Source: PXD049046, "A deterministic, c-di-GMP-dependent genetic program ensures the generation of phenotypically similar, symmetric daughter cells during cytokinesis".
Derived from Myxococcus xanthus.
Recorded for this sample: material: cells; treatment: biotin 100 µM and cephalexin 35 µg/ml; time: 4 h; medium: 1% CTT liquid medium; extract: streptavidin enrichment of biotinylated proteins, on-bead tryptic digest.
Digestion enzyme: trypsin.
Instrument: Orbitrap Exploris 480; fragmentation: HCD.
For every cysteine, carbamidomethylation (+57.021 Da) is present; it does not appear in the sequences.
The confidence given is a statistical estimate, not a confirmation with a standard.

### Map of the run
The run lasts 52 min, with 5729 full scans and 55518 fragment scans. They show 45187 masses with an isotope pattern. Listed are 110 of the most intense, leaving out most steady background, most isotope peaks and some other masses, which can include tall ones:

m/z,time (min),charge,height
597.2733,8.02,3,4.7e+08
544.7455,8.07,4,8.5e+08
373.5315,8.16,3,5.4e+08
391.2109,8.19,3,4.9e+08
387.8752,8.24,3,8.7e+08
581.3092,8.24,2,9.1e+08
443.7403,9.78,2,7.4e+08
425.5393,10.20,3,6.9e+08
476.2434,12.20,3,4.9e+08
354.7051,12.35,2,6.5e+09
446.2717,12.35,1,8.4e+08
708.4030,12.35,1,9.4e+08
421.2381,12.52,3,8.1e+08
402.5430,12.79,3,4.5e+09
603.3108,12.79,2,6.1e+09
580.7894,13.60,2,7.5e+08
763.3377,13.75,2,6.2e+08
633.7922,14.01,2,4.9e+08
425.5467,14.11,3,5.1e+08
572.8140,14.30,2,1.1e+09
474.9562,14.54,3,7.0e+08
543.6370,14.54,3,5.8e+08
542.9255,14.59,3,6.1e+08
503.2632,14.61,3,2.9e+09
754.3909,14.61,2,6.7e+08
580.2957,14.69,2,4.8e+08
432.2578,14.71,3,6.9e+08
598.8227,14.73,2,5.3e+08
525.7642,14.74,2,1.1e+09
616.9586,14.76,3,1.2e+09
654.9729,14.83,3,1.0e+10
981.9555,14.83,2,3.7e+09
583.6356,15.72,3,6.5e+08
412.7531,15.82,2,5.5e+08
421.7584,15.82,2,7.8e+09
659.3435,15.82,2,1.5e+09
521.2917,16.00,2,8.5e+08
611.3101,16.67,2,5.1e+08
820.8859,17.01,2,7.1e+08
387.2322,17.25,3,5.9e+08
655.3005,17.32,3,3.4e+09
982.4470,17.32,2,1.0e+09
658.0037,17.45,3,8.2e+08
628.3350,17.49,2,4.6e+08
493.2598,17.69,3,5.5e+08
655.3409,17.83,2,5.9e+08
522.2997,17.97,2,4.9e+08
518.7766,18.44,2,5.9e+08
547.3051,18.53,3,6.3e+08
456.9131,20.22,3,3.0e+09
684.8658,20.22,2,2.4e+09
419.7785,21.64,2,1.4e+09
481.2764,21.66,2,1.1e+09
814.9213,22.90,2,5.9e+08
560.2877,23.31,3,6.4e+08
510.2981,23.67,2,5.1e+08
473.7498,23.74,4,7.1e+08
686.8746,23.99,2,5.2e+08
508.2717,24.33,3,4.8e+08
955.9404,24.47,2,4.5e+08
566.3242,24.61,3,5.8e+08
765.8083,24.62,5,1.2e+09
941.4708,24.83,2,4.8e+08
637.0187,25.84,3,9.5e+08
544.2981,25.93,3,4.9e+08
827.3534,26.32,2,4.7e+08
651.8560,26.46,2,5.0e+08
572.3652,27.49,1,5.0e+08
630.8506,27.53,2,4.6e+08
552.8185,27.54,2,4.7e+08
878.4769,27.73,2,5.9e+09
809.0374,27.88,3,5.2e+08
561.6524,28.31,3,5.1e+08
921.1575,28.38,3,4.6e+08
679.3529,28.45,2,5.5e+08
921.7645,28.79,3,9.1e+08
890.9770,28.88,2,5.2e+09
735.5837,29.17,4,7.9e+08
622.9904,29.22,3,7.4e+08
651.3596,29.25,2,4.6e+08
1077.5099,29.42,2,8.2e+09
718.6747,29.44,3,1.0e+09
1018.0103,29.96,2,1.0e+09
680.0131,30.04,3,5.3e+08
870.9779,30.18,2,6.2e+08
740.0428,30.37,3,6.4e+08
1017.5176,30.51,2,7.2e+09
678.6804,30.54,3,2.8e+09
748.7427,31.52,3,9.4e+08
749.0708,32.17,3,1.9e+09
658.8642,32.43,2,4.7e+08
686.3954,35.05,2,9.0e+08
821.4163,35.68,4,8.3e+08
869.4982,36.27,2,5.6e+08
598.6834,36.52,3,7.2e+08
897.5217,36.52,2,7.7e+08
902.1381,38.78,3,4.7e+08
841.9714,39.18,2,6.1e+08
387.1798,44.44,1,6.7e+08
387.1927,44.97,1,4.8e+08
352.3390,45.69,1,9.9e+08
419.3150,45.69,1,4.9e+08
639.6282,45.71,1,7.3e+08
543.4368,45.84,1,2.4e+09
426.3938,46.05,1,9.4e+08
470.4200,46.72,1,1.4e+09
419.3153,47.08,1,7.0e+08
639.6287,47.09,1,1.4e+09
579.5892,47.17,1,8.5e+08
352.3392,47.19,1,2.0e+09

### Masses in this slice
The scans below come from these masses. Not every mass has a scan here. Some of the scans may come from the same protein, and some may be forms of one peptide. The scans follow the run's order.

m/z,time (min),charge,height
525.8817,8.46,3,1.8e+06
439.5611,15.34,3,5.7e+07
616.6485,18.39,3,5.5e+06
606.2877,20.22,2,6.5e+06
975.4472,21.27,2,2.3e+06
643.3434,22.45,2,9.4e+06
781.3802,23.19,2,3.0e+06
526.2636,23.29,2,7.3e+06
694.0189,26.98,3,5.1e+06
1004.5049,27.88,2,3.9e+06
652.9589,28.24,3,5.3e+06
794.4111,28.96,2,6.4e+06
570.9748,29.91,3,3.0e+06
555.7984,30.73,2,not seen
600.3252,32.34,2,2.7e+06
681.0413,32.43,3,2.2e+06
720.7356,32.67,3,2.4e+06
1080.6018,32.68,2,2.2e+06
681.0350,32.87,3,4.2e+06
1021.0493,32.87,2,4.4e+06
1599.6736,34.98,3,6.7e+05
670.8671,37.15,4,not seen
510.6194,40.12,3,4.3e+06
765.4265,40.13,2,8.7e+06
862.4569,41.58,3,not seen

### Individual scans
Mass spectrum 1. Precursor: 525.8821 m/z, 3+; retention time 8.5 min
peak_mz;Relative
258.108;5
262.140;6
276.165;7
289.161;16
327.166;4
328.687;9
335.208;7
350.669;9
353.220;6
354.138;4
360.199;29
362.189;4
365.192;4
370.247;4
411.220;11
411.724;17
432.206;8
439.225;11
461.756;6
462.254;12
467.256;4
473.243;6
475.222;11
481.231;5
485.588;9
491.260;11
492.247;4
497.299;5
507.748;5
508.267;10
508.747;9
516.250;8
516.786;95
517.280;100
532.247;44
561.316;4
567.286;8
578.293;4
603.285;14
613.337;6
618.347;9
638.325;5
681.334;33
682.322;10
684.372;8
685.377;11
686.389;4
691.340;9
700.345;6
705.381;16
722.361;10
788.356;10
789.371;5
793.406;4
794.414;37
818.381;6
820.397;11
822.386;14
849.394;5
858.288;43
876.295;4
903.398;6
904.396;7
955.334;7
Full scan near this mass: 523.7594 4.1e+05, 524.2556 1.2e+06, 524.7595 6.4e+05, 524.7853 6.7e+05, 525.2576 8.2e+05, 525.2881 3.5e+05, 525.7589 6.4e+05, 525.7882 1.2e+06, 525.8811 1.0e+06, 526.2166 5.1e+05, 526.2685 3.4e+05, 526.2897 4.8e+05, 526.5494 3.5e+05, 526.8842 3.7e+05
Peak assignments: 532.25 y6; 858.29 b7-H2O; 360.20 y4; 289.16 y3; 603.29 y7; 475.22 y5; 682.32 y8-H2O; 350.67 y8 2+; 955.33 b8-H2O; 700.35 y8; 354.14 internal HTD; 876.30 b7
Putative peptide: EDDYHTDPAGDAGGR
How sure: 90%
Source protein: Superoxide dismutase [Cu-Zn] (HNV28_29825, A0A7Y4INF0)

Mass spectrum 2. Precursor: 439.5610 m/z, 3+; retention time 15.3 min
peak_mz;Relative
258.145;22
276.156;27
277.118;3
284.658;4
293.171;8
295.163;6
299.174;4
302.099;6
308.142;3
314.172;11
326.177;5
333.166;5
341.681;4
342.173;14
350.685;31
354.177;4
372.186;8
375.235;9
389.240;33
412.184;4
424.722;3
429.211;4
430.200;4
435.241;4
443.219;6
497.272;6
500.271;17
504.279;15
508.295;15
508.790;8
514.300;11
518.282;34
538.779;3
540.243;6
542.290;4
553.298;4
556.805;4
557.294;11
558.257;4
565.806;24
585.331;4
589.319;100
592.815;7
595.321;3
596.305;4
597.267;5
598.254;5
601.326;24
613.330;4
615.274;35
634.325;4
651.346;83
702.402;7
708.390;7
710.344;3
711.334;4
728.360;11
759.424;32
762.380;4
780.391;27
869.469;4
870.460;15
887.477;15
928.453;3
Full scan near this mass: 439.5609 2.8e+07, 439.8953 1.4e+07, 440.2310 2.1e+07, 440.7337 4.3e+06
Peak assignments: nothing assigned
Putative peptide: unassigned

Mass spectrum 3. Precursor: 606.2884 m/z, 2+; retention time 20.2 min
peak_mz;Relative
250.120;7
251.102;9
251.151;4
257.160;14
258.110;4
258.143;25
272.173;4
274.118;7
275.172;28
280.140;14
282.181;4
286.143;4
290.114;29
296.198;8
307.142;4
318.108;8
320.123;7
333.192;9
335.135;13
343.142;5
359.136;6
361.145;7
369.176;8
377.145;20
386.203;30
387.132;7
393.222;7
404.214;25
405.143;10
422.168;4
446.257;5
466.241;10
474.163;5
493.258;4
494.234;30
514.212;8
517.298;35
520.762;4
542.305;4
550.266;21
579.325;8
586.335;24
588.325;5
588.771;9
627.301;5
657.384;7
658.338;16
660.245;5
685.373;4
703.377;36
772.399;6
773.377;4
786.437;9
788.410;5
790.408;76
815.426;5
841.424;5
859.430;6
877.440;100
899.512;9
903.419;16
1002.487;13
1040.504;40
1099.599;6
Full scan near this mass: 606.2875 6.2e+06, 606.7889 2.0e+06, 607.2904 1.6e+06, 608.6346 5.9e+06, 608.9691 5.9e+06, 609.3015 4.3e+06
Peak assignments: 877.44 y7; 790.41 y6; 1040.50 y8; 703.38 y5; 517.30 y4; 386.20 y3-H2O; 275.17 y2; 404.21 y3; 258.14 y2-NH3; 257.16 y2-H2O; 335.14 b3; 405.14 b4-NH3; 251.10 internal YS; 318.11 b3-NH3; 274.12 internal SW; 859.43 y7-H2O; 772.40 y6-H2O; 307.14 a3; 258.11 internal EQ; 422.17 b4; 773.38 y6-NH3
Putative peptide: GNYSSWLEQK
How sure: 99%
Source protein: Energy-dependent translational throttle protein EttA (mac1, Q1DEU5)
Looks chimeric with: LPVDSDPGVWK, charge 2, m/z 606.82; its peaks: 333.19 y2; 586.34 y5; 627.30 b6; 903.42 y8; 1002.49 y9

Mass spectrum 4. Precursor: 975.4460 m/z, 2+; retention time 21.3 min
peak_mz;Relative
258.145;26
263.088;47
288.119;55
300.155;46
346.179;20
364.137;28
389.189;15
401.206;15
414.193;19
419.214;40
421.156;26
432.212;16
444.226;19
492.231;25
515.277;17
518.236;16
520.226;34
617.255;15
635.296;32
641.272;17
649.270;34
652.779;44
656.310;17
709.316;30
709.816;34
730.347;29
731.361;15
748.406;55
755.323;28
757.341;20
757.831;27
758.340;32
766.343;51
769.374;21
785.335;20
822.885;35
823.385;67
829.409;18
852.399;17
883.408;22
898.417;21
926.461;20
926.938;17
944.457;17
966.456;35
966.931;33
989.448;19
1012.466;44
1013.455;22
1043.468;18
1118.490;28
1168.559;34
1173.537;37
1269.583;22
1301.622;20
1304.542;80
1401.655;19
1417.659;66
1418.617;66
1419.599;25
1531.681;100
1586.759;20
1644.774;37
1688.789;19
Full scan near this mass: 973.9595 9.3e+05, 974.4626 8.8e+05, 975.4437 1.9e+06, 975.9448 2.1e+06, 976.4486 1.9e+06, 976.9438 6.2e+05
Peak assignments: 1531.68 b14; 1304.54 b12; 823.39 b15 2+ iso1; 288.12 y3-H2O; 766.34 b14 2+; 263.09 b2; 300.16 internal GEL; 652.78 b12 2+; 419.21 y4; 1644.77 b15; 1173.54 y11; 822.89 b15 2+; 709.82 b13 2+ iso1; 520.23 b5; 649.27 b6; 966.93 p-NH3 2+; 758.34 b14-NH3 2+ iso1; 709.32 b13 2+; 364.14 b3; 1118.49 b10; 757.83 b14-NH3 2+; 258.15 internal EK; 421.16 b4; 492.23 a5; 1301.62 y12; 757.34 b14-H2O 2+; 1586.76 y15; 989.45 b9; 389.19 internal MTGV; 401.21 y4-H2O
Putative peptide: MMTGVEKPDEGELNIGET
How sure: 99%
Source protein: Energy-dependent translational throttle protein EttA (mac1, Q1DEU5)

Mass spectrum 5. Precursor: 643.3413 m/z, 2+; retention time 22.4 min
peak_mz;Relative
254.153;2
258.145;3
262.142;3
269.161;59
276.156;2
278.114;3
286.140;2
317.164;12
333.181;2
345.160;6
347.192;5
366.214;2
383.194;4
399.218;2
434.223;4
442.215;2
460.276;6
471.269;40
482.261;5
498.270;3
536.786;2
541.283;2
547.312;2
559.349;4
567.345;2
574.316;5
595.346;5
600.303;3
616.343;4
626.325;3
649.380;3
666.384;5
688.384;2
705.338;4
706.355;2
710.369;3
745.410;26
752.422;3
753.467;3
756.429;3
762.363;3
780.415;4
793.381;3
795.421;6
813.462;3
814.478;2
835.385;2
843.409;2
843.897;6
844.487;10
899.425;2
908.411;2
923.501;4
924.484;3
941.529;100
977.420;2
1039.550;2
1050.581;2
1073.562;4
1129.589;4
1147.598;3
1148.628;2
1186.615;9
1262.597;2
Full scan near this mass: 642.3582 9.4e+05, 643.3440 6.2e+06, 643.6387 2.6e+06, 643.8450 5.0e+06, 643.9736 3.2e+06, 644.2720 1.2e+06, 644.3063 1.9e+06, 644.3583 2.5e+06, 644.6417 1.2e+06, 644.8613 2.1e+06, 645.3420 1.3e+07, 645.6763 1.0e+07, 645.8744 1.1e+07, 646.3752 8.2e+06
Peak assignments: 941.53 y9; 471.27 y9 2+; 745.41 y7; 317.16 a4; 844.49 y8; 1186.62 y12; 460.28 y4; 345.16 b4; 595.35 internal PVGEVL; 347.19 y3; 482.26 internal PVGEV; 383.19 internal PVGE; 559.35 y5; 1129.59 y11; 258.15 y2-H2O; 276.16 y2; 536.79 y10 2+; 286.14 internal VGE; 254.15 internal PVG; 688.38 y6; 442.22 b5; 541.28 b6
Putative peptide: VGGMPVGEVLAEK
How sure: 99%
Source protein: D-aminopeptidase (dmpA, Q1D4Z9)

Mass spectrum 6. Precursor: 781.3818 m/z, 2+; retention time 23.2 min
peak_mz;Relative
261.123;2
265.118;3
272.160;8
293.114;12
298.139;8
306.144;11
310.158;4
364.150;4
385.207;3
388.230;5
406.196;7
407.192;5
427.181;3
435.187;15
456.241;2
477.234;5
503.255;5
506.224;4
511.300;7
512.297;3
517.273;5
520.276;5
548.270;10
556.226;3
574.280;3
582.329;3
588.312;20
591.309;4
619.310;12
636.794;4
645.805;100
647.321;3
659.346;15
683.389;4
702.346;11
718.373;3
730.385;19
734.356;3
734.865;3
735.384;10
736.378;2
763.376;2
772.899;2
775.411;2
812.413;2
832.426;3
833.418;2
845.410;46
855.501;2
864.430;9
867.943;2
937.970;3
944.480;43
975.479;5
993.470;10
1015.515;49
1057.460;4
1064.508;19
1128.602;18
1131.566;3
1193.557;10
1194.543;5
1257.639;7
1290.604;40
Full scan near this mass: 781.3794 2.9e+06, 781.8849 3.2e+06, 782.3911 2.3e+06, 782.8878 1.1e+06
Peak assignments: 645.81 y9 2+; 1290.60 y9; 588.31 y3; 1064.51 y7; 702.35 y10 2+; 993.47 y6; 1193.56 y8; 735.38 y4; 864.43 y5; 298.14 internal PEA; 272.16 b3; 636.79 y9-H2O 2+; 556.23 internal PEAEE; 427.18 internal PEAE
Putative peptide: SALPEAEEFK[+226.0776]SK
How sure: 55%
Not ruled out: SALPEAEEFKSK[+226.0776] (35%)
The peaks do not settle the modification site.
Source protein: Ferredoxin (BHS09_14745, A0A4Y6AGX4)

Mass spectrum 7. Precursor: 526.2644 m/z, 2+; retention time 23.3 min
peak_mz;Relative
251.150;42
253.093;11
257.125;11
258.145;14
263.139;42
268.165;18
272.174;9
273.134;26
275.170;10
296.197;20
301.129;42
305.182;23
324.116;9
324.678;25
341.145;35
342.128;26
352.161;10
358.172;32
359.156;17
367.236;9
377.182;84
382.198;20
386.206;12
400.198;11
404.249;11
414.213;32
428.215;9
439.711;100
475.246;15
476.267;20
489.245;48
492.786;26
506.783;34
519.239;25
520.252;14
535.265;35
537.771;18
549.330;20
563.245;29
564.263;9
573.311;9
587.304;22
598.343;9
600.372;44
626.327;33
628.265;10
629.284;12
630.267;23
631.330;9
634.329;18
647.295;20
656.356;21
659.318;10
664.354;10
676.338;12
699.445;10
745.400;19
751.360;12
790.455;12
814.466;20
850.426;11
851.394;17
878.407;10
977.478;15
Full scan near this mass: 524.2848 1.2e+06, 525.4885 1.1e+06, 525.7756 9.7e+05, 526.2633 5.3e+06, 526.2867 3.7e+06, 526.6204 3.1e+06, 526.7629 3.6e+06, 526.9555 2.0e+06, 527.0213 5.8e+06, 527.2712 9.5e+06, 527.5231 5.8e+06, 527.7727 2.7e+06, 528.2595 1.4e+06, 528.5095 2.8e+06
Peak assignments: nothing assigned
Putative peptide: no reliable match
Part of the spectrum fits: HLFEVHDVPVVASK, charge 3, m/z 526.29; its peaks: 251.15 b2; 305.18 y3; 404.25 y4; 600.37 y6; 626.33 b5; 699.45 y7; 814.47 y8; 977.48 b8

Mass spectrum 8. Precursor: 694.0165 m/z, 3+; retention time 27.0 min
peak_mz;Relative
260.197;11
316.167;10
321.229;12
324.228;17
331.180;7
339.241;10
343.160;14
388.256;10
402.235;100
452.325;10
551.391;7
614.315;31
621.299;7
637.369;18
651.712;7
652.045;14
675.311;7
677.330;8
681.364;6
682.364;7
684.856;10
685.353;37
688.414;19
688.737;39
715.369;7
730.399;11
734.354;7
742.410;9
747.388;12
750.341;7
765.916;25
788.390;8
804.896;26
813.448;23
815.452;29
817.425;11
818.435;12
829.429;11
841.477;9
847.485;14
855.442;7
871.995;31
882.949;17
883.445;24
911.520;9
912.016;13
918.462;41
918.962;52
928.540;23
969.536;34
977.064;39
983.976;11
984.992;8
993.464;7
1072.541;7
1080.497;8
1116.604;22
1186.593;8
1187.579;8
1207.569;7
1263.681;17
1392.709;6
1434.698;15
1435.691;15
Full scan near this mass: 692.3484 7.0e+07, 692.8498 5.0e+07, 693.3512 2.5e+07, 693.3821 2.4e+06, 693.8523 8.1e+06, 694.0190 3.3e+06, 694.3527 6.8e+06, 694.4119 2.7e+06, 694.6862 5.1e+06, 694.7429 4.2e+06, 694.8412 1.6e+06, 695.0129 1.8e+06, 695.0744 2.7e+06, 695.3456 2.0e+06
Peak assignments: 402.24 y4; 918.96 y18 2+ iso1; 918.46 y18 2+; 969.54 y10; 614.32 y6; 804.90 y15 2+; 883.45 y17 2+ iso1; 813.45 y8; 1116.60 y11; 1263.68 y12; 882.95 y17 2+; 343.16 internal AGVD; 747.39 y14 2+; 983.98 y19 2+; 316.17 b3; 742.41 y7; 1392.71 y13
Putative peptide: IMAGVDTEFFGVAKPDPSAK
How sure: 99%
Source protein: Energy-dependent translational throttle protein EttA (mac1, Q1DEU5)
Looks chimeric with: KPLLVAADIYRPAAVDQLK, charge 3, m/z 694.41; its peaks: 260.20 y2; 339.24 b3; 388.26 y3; 452.33 b4; 551.39 b5; 841.48 y8

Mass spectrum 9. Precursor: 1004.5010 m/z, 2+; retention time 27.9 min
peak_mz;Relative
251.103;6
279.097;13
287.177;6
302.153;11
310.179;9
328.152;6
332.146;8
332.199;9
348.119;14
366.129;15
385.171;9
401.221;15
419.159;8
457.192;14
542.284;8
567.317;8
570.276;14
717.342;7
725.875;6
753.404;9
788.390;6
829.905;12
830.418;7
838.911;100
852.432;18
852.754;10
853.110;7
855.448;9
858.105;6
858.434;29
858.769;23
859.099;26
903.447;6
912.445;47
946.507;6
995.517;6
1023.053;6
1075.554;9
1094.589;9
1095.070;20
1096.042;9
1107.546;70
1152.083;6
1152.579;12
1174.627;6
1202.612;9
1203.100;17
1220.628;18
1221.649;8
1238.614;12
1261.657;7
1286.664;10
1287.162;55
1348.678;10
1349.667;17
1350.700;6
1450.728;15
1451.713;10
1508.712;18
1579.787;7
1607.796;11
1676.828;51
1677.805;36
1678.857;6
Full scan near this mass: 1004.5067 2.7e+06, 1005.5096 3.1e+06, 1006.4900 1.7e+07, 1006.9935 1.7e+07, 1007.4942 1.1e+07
Peak assignments: 838.91 y13 2+; 1107.55 y8; 1676.83 y13; 912.45 y14 2+; 1220.63 y9; 1349.67 y10; 1450.73 y11; 570.28 internal PETEL; 1238.61 b11-NH3; 829.91 y13-H2O 2+; 332.20 b3; 753.40 y5; 310.18 y2; 1202.61 y9-H2O; 567.32 y4; 1579.79 y12; 830.42 y13-NH3 2+; 717.34 y11-NH3 2+; 328.15 internal PET; 788.39 b7; 903.45 y14-H2O 2+; 725.88 y11 2+; 995.52 p-H2O 2+
Putative peptide: AIFPETELPEQWKEYK
How sure: 90%
Source protein: Ferredoxin (BHS09_14745, A0A4Y6AGX4)

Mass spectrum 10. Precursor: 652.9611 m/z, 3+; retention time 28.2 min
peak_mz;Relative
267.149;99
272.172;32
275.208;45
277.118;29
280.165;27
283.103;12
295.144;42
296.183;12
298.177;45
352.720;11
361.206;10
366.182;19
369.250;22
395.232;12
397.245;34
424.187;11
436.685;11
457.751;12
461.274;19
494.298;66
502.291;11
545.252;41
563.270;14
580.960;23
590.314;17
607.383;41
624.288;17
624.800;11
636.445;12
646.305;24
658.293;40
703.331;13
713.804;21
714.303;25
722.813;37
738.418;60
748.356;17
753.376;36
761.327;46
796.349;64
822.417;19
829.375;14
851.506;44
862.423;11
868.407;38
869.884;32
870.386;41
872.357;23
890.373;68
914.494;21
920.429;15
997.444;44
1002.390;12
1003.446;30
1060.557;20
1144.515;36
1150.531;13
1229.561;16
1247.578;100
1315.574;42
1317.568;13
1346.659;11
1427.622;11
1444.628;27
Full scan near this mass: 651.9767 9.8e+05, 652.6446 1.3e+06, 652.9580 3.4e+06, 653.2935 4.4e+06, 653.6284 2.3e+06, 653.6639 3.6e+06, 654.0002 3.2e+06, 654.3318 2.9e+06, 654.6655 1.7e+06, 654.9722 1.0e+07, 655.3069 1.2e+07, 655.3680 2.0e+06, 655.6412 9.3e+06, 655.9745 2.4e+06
Peak assignments: 796.35 y13 2+; 275.21 y2; 997.44 y8; 1315.57 y11; 870.39 y14 2+ iso1; 658.29 y11 2+; 868.41 y7; 722.81 y12 2+; 1144.52 y9; 753.38 y6; 869.88 y14 2+; 1444.63 y12; 714.30 y12-NH3 2+; 713.80 y12-H2O 2+; 366.18 b3; 461.27 y4; 624.29 b5-H2O; 590.31 y5; 424.19 internal FFE
Putative peptide: AFFFEGNFEDYEADKK
How sure: 99%
Source protein: Energy-dependent translational throttle protein EttA (mac1, Q1DEU5)

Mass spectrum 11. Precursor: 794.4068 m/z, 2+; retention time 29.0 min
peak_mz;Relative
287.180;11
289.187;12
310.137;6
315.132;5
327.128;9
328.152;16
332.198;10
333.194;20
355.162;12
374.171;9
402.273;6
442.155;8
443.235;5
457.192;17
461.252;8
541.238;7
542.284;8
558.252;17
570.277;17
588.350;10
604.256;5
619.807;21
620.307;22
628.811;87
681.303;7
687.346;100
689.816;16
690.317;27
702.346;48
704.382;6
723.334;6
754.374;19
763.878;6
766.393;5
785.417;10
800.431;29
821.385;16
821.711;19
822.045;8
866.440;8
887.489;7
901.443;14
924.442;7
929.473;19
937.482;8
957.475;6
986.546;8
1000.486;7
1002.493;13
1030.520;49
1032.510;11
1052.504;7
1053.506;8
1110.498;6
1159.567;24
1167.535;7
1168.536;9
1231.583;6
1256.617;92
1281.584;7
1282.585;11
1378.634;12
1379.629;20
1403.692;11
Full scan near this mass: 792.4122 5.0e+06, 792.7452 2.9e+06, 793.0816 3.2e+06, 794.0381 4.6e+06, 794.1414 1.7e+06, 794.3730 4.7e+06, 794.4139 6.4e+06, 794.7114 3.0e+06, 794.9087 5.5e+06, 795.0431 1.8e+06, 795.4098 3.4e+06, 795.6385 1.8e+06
Relative to scan 9, the neutral mass is about 420.19 Da lighter. The peaks in common include that scan's b3. Moved by the same mass: that scan's y8 to 687.35 (y5 here), y9 to 800.43 (y6 here), y10 to 929.47 (y7 here), y11 to 1030.52 (y8 here), y13 to 1256.62 (y10 here).
Peak assignments: 687.35 y5; 1256.62 y10; 628.81 y10 2+; 1030.52 y8; 702.35 y11 2+; 800.43 y6; 1159.57 y9; 620.31 y10-H2O 2+ iso1; 619.81 y10-H2O 2+; 333.19 y2; 929.47 y7; 457.19 internal PETE; 570.28 internal PETEL; 328.15 internal PET; 355.16 internal PEQ; 1403.69 y11; 332.20 b3; 374.17 internal FPE; 461.25 y3; 541.24 internal PEQW
Putative peptide: AIFPETELPEQWK
How sure: 99%
Source protein: Ferredoxin (BHS09_14745, A0A4Y6AGX4)
Looks chimeric with: DAQKDPVFTPNDDAYDWLAAK, charge 3, m/z 794.04; its peaks: 289.19 y3; 315.13 b3; 402.27 y4; 558.25 b5; 588.35 y5; 754.37 b7; 866.44 y7; 901.44 b8; 937.48 y8; 1002.49 b9; 1052.50 y9; 1167.54 y10; 1281.58 y11; 1378.63 y12

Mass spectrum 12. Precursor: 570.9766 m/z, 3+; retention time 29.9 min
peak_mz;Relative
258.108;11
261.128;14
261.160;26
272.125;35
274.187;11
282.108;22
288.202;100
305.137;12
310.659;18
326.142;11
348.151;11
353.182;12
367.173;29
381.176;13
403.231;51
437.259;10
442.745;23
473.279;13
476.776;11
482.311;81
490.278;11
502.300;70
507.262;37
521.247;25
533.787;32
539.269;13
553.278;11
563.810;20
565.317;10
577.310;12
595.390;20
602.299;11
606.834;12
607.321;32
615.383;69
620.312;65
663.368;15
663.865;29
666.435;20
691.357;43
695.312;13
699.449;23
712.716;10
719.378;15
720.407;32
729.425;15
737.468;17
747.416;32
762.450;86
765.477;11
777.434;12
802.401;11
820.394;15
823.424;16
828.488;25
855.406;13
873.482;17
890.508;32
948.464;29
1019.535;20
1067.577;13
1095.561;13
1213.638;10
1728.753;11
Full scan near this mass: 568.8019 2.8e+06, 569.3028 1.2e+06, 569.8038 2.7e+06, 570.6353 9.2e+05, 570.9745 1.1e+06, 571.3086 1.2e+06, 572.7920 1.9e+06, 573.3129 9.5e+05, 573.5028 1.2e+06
Peak assignments: 288.20 y2; 762.45 y6; 502.30 y4; 615.38 y5; 620.31 b6; 403.23 y3; 691.36 b7; 890.51 y7; 663.87 y12-NH3 2+; 367.17 b3; 948.46 b9; 261.16 internal FL; 521.25 b5; 310.66 b6 2+; 873.48 y7-NH3; 663.37 y12-H2O 2+; 820.39 b8; 261.13 b5 2+; 602.30 b6-H2O; 258.11 internal EQ
Putative peptide: HTQPGVAEQFLVDLR with an M+1 precursor
How sure: 90%

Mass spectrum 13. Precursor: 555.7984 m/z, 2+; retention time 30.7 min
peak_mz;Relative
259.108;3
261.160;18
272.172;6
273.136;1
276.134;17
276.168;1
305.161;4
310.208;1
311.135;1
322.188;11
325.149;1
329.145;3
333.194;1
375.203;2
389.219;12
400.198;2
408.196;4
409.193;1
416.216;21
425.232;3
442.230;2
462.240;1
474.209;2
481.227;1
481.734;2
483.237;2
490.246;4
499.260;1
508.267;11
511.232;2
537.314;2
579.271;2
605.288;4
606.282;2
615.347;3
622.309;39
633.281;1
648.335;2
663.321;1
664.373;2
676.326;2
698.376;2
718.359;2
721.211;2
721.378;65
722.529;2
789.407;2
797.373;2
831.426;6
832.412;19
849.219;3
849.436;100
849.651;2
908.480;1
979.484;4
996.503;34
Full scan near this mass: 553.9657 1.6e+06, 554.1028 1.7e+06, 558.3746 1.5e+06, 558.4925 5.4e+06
Peak assignments: 849.44 y6; 721.38 y5; 622.31 y4; 996.50 y7; 832.41 y6-NH3; 261.16 b2; 276.13 internal FQ; 389.22 b3; 508.27 y3; 322.19 y2; 490.25 y7-NH3 2+; 605.29 y4-NH3; 305.16 y2-NH3; 979.48 y7-NH3; 375.20 internal FQV; 400.20 internal VNW
Putative peptide: IFQVNWFR with an M+1 precursor
How sure: 90%
Not ruled out: IHALLDDASR (5%)
More than one sequence is compatible with the scan.
Source protein: Phosphoenolpyruvate carboxykinase [GTP] (pckG, Q1DCV2)

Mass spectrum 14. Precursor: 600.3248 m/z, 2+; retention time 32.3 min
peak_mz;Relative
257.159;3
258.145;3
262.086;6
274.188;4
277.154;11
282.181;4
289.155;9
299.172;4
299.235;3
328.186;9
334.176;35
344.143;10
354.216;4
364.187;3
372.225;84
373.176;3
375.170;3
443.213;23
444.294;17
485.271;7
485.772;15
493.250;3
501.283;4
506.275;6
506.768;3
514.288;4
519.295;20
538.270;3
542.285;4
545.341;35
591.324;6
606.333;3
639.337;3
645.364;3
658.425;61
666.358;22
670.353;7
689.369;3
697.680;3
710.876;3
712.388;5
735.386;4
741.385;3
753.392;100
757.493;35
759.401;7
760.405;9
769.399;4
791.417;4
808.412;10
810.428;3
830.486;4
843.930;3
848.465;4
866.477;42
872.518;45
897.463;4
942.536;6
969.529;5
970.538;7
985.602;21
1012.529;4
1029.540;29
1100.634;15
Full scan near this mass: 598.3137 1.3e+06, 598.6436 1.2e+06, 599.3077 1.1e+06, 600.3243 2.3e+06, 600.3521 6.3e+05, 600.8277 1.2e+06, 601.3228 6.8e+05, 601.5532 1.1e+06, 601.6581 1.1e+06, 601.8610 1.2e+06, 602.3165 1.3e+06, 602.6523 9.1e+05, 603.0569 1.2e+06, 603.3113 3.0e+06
Peak assignments: 753.39 y7; 372.23 y4; 866.48 y8; 334.18 b3; 1029.54 y9; 666.36 y6; 519.30 y5; 277.15 internal IY; 591.32 p-H2O 2+; 735.39 y7-H2O; 354.22 y4-H2O; 848.47 y8-H2O; 258.15 y3-NH3; 364.19 internal YLS; 257.16 y3-H2O
Putative peptide: GIYLSFFPGAK
How sure: 99%
Source protein: Energy-dependent translational throttle protein EttA (mac1, Q1DEU5)

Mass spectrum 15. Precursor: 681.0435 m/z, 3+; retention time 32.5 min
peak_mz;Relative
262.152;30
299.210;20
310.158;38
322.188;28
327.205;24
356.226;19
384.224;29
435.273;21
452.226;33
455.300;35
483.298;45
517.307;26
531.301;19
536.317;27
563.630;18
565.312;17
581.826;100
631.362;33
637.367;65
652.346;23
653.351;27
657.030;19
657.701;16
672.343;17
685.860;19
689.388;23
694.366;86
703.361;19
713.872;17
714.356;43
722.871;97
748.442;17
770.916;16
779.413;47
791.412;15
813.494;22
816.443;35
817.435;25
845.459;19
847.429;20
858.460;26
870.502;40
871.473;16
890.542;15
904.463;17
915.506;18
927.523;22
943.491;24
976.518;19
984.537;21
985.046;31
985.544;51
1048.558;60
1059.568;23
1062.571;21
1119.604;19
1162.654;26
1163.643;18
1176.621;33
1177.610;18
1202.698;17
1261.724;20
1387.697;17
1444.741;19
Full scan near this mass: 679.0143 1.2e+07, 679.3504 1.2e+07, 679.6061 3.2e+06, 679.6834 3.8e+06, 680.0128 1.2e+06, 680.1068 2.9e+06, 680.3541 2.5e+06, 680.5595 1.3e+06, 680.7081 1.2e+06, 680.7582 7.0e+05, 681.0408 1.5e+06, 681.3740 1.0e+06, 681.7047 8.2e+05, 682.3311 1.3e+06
Peak assignments: 722.87 y12 2+; 694.37 y11 2+; 637.37 y5; 1048.56 y7; 779.41 y13 2+; 483.30 b6; 714.36 y12-NH3 2+; 455.30 a6; 1176.62 y9; 384.22 b5; 322.19 y2; 536.32 y4; 327.21 b4; 435.27 y3; 299.21 a4; 1444.74 y12; 1119.60 y8; 685.86 y11-NH3 2+; 1387.70 y11; 713.87 y12-H2O 2+; 770.92 y13-NH3 2+
Putative peptide: GGIVGVIGPNGAGK[+226.0776]TTLFR with an M+1 precursor
How sure: 90%
Source protein: Energy-dependent translational throttle protein EttA (mac1, Q1DEU5)

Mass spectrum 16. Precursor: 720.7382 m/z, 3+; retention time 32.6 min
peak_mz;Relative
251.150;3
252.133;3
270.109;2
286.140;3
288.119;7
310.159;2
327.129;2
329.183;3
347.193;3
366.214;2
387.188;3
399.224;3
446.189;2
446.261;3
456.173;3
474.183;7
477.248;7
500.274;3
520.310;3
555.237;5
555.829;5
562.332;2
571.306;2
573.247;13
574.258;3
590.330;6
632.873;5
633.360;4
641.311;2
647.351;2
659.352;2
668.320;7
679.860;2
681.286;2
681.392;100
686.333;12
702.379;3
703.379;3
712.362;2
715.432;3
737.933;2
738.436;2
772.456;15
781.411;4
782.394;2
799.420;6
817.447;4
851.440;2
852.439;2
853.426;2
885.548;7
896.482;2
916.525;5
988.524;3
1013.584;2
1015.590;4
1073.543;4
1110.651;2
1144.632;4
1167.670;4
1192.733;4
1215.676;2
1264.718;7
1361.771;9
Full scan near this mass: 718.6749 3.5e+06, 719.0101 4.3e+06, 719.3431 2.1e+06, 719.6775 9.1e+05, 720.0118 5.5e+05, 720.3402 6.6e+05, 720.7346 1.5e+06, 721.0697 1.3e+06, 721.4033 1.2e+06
Peak assignments: 681.39 y14 2+; 772.46 y8; 573.25 b6; 686.33 b7; 1361.77 y14; 474.18 b5; 477.25 internal PPGPQ; 1264.72 y13; 885.55 y9; 288.12 b3; 668.32 b7-H2O; 799.42 b8; 590.33 internal PPGPQL; 555.83 y11 2+; 632.87 y13 2+; 555.24 b6-H2O; 781.41 b8-H2O; 1167.67 y12; 286.14 internal GEV; 399.22 internal GEVI; 446.26 y4; 252.13 internal PPG; 347.19 y3; 329.18 y3-H2O; 456.17 b5-H2O; 387.19 internal TGEV; 715.43 y7; 738.44 y15 2+ iso1; 327.13 b4-H2O; 446.19 a5; 1013.58 y10; 1110.65 y11; 270.11 b3-H2O; 737.93 y15 2+; 896.48 b9
Putative peptide: DATGEVIIPPGPQLGGLVVEAK
How sure: 99%
Source protein: Energy-dependent translational throttle protein EttA (mac1, Q1DEU5)

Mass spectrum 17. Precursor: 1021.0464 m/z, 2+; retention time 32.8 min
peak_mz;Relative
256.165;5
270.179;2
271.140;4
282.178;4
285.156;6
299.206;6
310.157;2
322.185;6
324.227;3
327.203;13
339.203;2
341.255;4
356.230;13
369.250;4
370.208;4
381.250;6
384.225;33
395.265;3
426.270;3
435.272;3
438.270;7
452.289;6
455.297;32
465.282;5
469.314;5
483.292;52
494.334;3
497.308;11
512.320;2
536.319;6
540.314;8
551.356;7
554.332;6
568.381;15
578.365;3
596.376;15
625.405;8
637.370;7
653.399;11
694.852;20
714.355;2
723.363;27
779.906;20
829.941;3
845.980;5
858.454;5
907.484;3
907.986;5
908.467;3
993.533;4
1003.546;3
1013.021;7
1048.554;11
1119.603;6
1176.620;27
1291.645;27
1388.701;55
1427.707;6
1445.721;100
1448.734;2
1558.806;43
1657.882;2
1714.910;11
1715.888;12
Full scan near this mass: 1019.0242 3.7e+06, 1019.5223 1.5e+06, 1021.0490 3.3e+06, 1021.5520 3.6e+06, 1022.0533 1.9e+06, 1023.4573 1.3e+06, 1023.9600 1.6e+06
Peak assignments: 1445.72 y12; 1388.70 y11; 483.29 b6; 1558.81 y13; 384.23 b5; 455.30 a6; 1176.62 y9; 723.36 y12 2+; 1291.65 y10; 779.91 y13 2+; 694.85 y11 2+; 596.38 b7; 568.38 a7; 356.23 a5; 327.20 b4; 653.40 b8; 1714.91 y15; 1048.55 y7; 625.41 a8; 637.37 y5; 536.32 y4; 1119.60 y8; 322.19 y2; 1427.71 y12-H2O; 299.21 a4; 465.28 b6-H2O; 256.17 internal VGV; 907.99 y16 2+ iso1; 369.25 internal IVGV; 993.53 b12; 907.48 y16 2+; 435.27 y3; 578.37 b7-H2O; 1657.88 y14; 270.18 internal GIV; 714.36 y12-H2O 2+
Putative peptide: GGIVGVIGPN[+0.9840]GAGK[+226.0776]TTLFR
How sure: 90%
Source protein: Energy-dependent translational throttle protein EttA (mac1, Q1DEU5)

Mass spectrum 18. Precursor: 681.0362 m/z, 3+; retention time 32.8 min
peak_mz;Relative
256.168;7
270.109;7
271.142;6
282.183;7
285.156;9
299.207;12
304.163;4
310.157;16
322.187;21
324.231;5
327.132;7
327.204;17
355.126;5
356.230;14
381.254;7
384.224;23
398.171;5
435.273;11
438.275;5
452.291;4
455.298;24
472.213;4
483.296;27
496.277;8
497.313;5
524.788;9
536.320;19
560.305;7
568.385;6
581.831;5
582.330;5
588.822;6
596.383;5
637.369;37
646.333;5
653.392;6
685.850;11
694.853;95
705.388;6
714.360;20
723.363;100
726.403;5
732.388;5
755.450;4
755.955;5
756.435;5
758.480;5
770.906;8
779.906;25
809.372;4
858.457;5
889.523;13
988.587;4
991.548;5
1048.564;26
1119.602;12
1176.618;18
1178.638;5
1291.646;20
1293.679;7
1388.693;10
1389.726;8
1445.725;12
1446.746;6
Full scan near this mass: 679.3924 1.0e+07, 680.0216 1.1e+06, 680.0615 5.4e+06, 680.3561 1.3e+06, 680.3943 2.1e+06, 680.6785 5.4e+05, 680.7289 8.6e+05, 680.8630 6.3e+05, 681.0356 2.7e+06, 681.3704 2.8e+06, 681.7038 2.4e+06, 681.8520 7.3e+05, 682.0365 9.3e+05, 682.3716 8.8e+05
Same neutral mass as scan 17, in a different charge state and at about the same time. Shared peaks include scan 17's y8, y9, y10, y11, y11 2+, y12, y12 2+ and y13 2+.
Peak assignments: 723.36 y12 2+; 694.85 y11 2+; 637.37 y5; 483.30 b6; 1048.56 y7; 779.91 y13 2+; 455.30 a6; 384.22 b5; 322.19 y2; 714.36 y12-H2O 2+; 1291.65 y10; 536.32 y4; 1176.62 y9; 327.20 b4; 356.23 a5; 299.21 a4; 1445.73 y12; 1119.60 y8; 685.85 y11-H2O 2+; 435.27 y3; 1388.69 y11; 524.79 y7 2+; 496.28 y6 2+; 770.91 y13-H2O 2+; 327.13 internal GPN[+0.9840]G; 256.17 internal VGV; 270.11 internal GPN[+0.9840]; 560.31 y8 2+; 588.82 y9 2+; 568.39 a7; 653.39 b8; 596.38 b7; 991.55 y6; 398.17 internal PN[+0.9840]GAG; 646.33 y10 2+
Putative peptide: GGIVGVIGPN[+0.9840]GAGK[+226.0776]TTLFR
How sure: 90%
Source protein: Energy-dependent translational throttle protein EttA (mac1, Q1DEU5)

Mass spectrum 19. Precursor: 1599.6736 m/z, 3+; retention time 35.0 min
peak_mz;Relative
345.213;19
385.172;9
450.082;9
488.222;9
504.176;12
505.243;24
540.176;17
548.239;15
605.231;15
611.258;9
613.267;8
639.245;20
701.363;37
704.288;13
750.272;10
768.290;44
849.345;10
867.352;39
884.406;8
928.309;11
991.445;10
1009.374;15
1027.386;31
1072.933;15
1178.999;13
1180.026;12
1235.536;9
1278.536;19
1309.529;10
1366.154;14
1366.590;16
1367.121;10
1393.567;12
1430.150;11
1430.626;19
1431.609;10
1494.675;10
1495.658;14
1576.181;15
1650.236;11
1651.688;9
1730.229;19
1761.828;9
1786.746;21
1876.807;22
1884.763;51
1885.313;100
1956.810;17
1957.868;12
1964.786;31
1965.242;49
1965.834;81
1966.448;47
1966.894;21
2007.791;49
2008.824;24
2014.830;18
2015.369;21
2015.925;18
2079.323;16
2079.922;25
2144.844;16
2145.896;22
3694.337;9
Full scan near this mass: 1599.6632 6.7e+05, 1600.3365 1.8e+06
Peak assignments: 1885.31 y32 2+; 2007.79 y17; 768.29 b6; 867.35 b7; 701.36 y6; 1027.39 b8; 505.24 y4; 1876.81 y32-NH3 2+; 639.25 b5; 1278.54 y11; 1430.63 y25 2+; 1730.23 y29 2+; 345.21 y3; 2014.83 y34 2+; 1956.81 y33-NH3 2+; 540.18 b4; 1366.59 y23 2+; 2144.84 y18; 1072.93 y18 2+; 1009.37 b8-H2O; 1179.00 y20 2+; 1393.57 y12; 504.18 internal DCVE; 1650.24 y28 2+; 849.35 b7-H2O; 750.27 b6-H2O; 1235.54 y21 2+; 488.22 y4-NH3
Putative peptide: YTDCVEVCPVNCFYEGAN[+0.9840]FLVIHPDECIDCGACEPVCPTK with an M+1 precursor
How sure: 85%
Source protein: Ferredoxin (BHS09_14745, A0A4Y6AGX4)

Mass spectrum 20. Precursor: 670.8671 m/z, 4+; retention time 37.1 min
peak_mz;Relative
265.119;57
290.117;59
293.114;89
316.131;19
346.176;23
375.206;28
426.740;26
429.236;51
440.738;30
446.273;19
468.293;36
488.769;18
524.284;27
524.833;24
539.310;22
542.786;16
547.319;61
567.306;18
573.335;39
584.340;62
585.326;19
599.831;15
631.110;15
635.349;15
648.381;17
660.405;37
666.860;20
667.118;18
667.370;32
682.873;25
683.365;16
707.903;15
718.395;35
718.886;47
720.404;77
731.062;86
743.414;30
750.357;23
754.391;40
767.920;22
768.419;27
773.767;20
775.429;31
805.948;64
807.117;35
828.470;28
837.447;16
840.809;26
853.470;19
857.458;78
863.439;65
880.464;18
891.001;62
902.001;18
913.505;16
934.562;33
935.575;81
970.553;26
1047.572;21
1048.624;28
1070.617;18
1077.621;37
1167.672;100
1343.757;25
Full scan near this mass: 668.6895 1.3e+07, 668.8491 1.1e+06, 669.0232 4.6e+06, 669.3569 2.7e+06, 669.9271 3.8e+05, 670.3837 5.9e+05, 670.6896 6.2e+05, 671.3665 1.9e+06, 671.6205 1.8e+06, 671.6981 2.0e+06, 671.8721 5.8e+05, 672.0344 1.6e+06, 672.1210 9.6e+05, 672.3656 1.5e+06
Peak assignments: 863.44 b8; 754.39 y6; 1077.62 y9; 718.40 y13 2+; 667.37 y5; 768.42 y14 2+ iso1; 524.28 b10 2+; 682.87 y12 2+; 750.36 b7; 767.92 y14 2+; 539.31 y9 2+; 1047.57 b10; 488.77 b9 2+
Putative peptide: RGQTYGSIIAVVATDAPLLSHQINR
How sure: 90%
Source protein: D-aminopeptidase (dmpA, Q1D4Z9)
Looks chimeric with: YTVKPGPHFGLAAPLYLHFTSPIR, charge 4, m/z 671.37; its peaks: 265.12 b2; 573.34 y5; 720.40 y6; 743.41 b7; 970.55 y8; 1343.76 y11

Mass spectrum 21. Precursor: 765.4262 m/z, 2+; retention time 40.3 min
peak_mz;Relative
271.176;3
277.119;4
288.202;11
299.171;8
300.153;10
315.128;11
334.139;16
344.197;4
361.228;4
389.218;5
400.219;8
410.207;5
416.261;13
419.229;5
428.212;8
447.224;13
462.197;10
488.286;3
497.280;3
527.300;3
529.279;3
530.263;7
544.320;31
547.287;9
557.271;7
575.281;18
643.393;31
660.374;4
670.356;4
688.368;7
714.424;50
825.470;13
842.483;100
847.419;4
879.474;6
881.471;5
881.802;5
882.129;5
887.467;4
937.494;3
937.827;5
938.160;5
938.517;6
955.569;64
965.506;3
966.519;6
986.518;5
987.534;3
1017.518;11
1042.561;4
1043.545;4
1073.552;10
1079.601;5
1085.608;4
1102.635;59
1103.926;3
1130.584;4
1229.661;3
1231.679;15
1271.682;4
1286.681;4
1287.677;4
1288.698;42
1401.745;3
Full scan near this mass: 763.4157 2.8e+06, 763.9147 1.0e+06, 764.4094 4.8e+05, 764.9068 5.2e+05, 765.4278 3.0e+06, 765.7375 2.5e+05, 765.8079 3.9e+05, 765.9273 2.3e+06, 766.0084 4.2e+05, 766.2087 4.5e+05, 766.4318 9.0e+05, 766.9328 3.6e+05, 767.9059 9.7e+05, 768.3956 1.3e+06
Peak assignments: 842.48 y9; 955.57 y10; 544.32 y5; 575.28 b5; 825.47 y9-NH3; 462.20 b4; 547.29 a5; 299.17 internal GQI; 557.27 b5-H2O; 688.37 b6; 986.52 b10; 670.36 b6-H2O; 660.37 a6; 1043.55 b11; 527.30 y5-NH3
Putative peptide: M[+15.9949]TNVLILGAGGQIAR
How sure: 90%
Source protein: SDR family oxidoreductase (HNV28_36030, A0A7Y4IQM7)

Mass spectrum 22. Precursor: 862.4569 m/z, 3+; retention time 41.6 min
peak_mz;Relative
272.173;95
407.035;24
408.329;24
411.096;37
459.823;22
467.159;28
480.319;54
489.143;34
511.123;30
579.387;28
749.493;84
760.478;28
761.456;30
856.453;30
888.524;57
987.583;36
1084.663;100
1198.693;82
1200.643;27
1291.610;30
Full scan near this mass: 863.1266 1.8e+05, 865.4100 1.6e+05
Peak assignments: 1084.66 y9; 272.17 y2; 1198.69 y10; 888.52 y7; 987.58 y8; 856.45 b8; 760.48 y6
Putative peptide: VTEQVDALETMAVNPVQYLLVPR
How sure: 90%
Source protein: ABC transporter permease (BHS09_18330, A0AAE6KT16)

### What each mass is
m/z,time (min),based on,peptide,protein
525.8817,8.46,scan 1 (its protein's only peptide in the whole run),EDDYHTDPAGDAGGR,Superoxide dismutase [Cu-Zn] (A0A7Y4INF0) (rests on one peptide)
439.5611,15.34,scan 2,unknown,-
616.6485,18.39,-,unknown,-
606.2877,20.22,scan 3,GNYSSWLEQK,mac1
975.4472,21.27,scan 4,MMTGVEKPDEGELNIGET,mac1
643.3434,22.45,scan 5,VGGMPVGEVLAEK,dmpA
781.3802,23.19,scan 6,SALPEAEEFK[+226.0776]SK (site uncertain),Ferredoxin (A0A4Y6AGX4)
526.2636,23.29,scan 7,unknown,-
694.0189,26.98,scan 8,IMAGVDTEFFGVAKPDPSAK,mac1
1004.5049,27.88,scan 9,AIFPETELPEQWKEYK,Ferredoxin (A0A4Y6AGX4)
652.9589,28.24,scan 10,AFFFEGNFEDYEADKK,mac1
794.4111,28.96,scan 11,AIFPETELPEQWK,Ferredoxin (A0A4Y6AGX4)
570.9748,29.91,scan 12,HTQPGVAEQFLVDLR with an M+1 precursor,-
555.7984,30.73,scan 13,IFQVNWFR with an M+1 precursor,pckG
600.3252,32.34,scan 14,GIYLSFFPGAK,mac1
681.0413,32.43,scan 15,GGIVGVIGPNGAGK[+226.0776]TTLFR with an M+1 precursor,mac1
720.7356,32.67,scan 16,DATGEVIIPPGPQLGGLVVEAK,mac1
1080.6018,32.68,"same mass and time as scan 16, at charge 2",DATGEVIIPPGPQLGGLVVEAK,mac1
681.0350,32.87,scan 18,GGIVGVIGPN[+0.9840]GAGK[+226.0776]TTLFR,mac1
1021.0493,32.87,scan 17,GGIVGVIGPN[+0.9840]GAGK[+226.0776]TTLFR,mac1
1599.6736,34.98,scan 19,YTDCVEVCPVNCFYEGAN[+0.9840]FLVIHPDECIDCGACEPVCPTK with an M+1 precursor,Ferredoxin (A0A4Y6AGX4)
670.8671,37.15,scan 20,RGQTYGSIIAVVATDAPLLSHQINR,dmpA
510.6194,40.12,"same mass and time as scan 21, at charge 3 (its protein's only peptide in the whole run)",M[+15.9949]TNVLILGAGGQIAR,SDR family oxidoreductase (A0A7Y4IQM7) (rests on one peptide)
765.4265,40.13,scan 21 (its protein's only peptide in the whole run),M[+15.9949]TNVLILGAGGQIAR,SDR family oxidoreductase (A0A7Y4IQM7) (rests on one peptide)
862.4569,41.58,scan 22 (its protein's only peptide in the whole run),VTEQVDALETMAVNPVQYLLVPR,ABC transporter permease (A0AAE6KT16) (rests on one peptide)

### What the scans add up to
- Scans 3, 4, 8, 10, 14, 15, 16, 17 and 18: 7 peptides of Energy-dependent translational throttle protein EttA (mac1, Q1DEU5). These scans cover residues 24-34, 51-70, 244-253, 308-329, 351-387 and 523-538 of its 559 residues.
- Scans 5 and 20: 2 peptides of D-aminopeptidase (dmpA, Q1D4Z9). These scans cover residues 229-241 and 248-272 of its 450 residues.
- Scans 6, 9, 11 and 19: 4 peptides of Ferredoxin (BHS09_14745, A0A4Y6AGX4). These scans cover residues 14-69 and 87-98 of its 111 residues.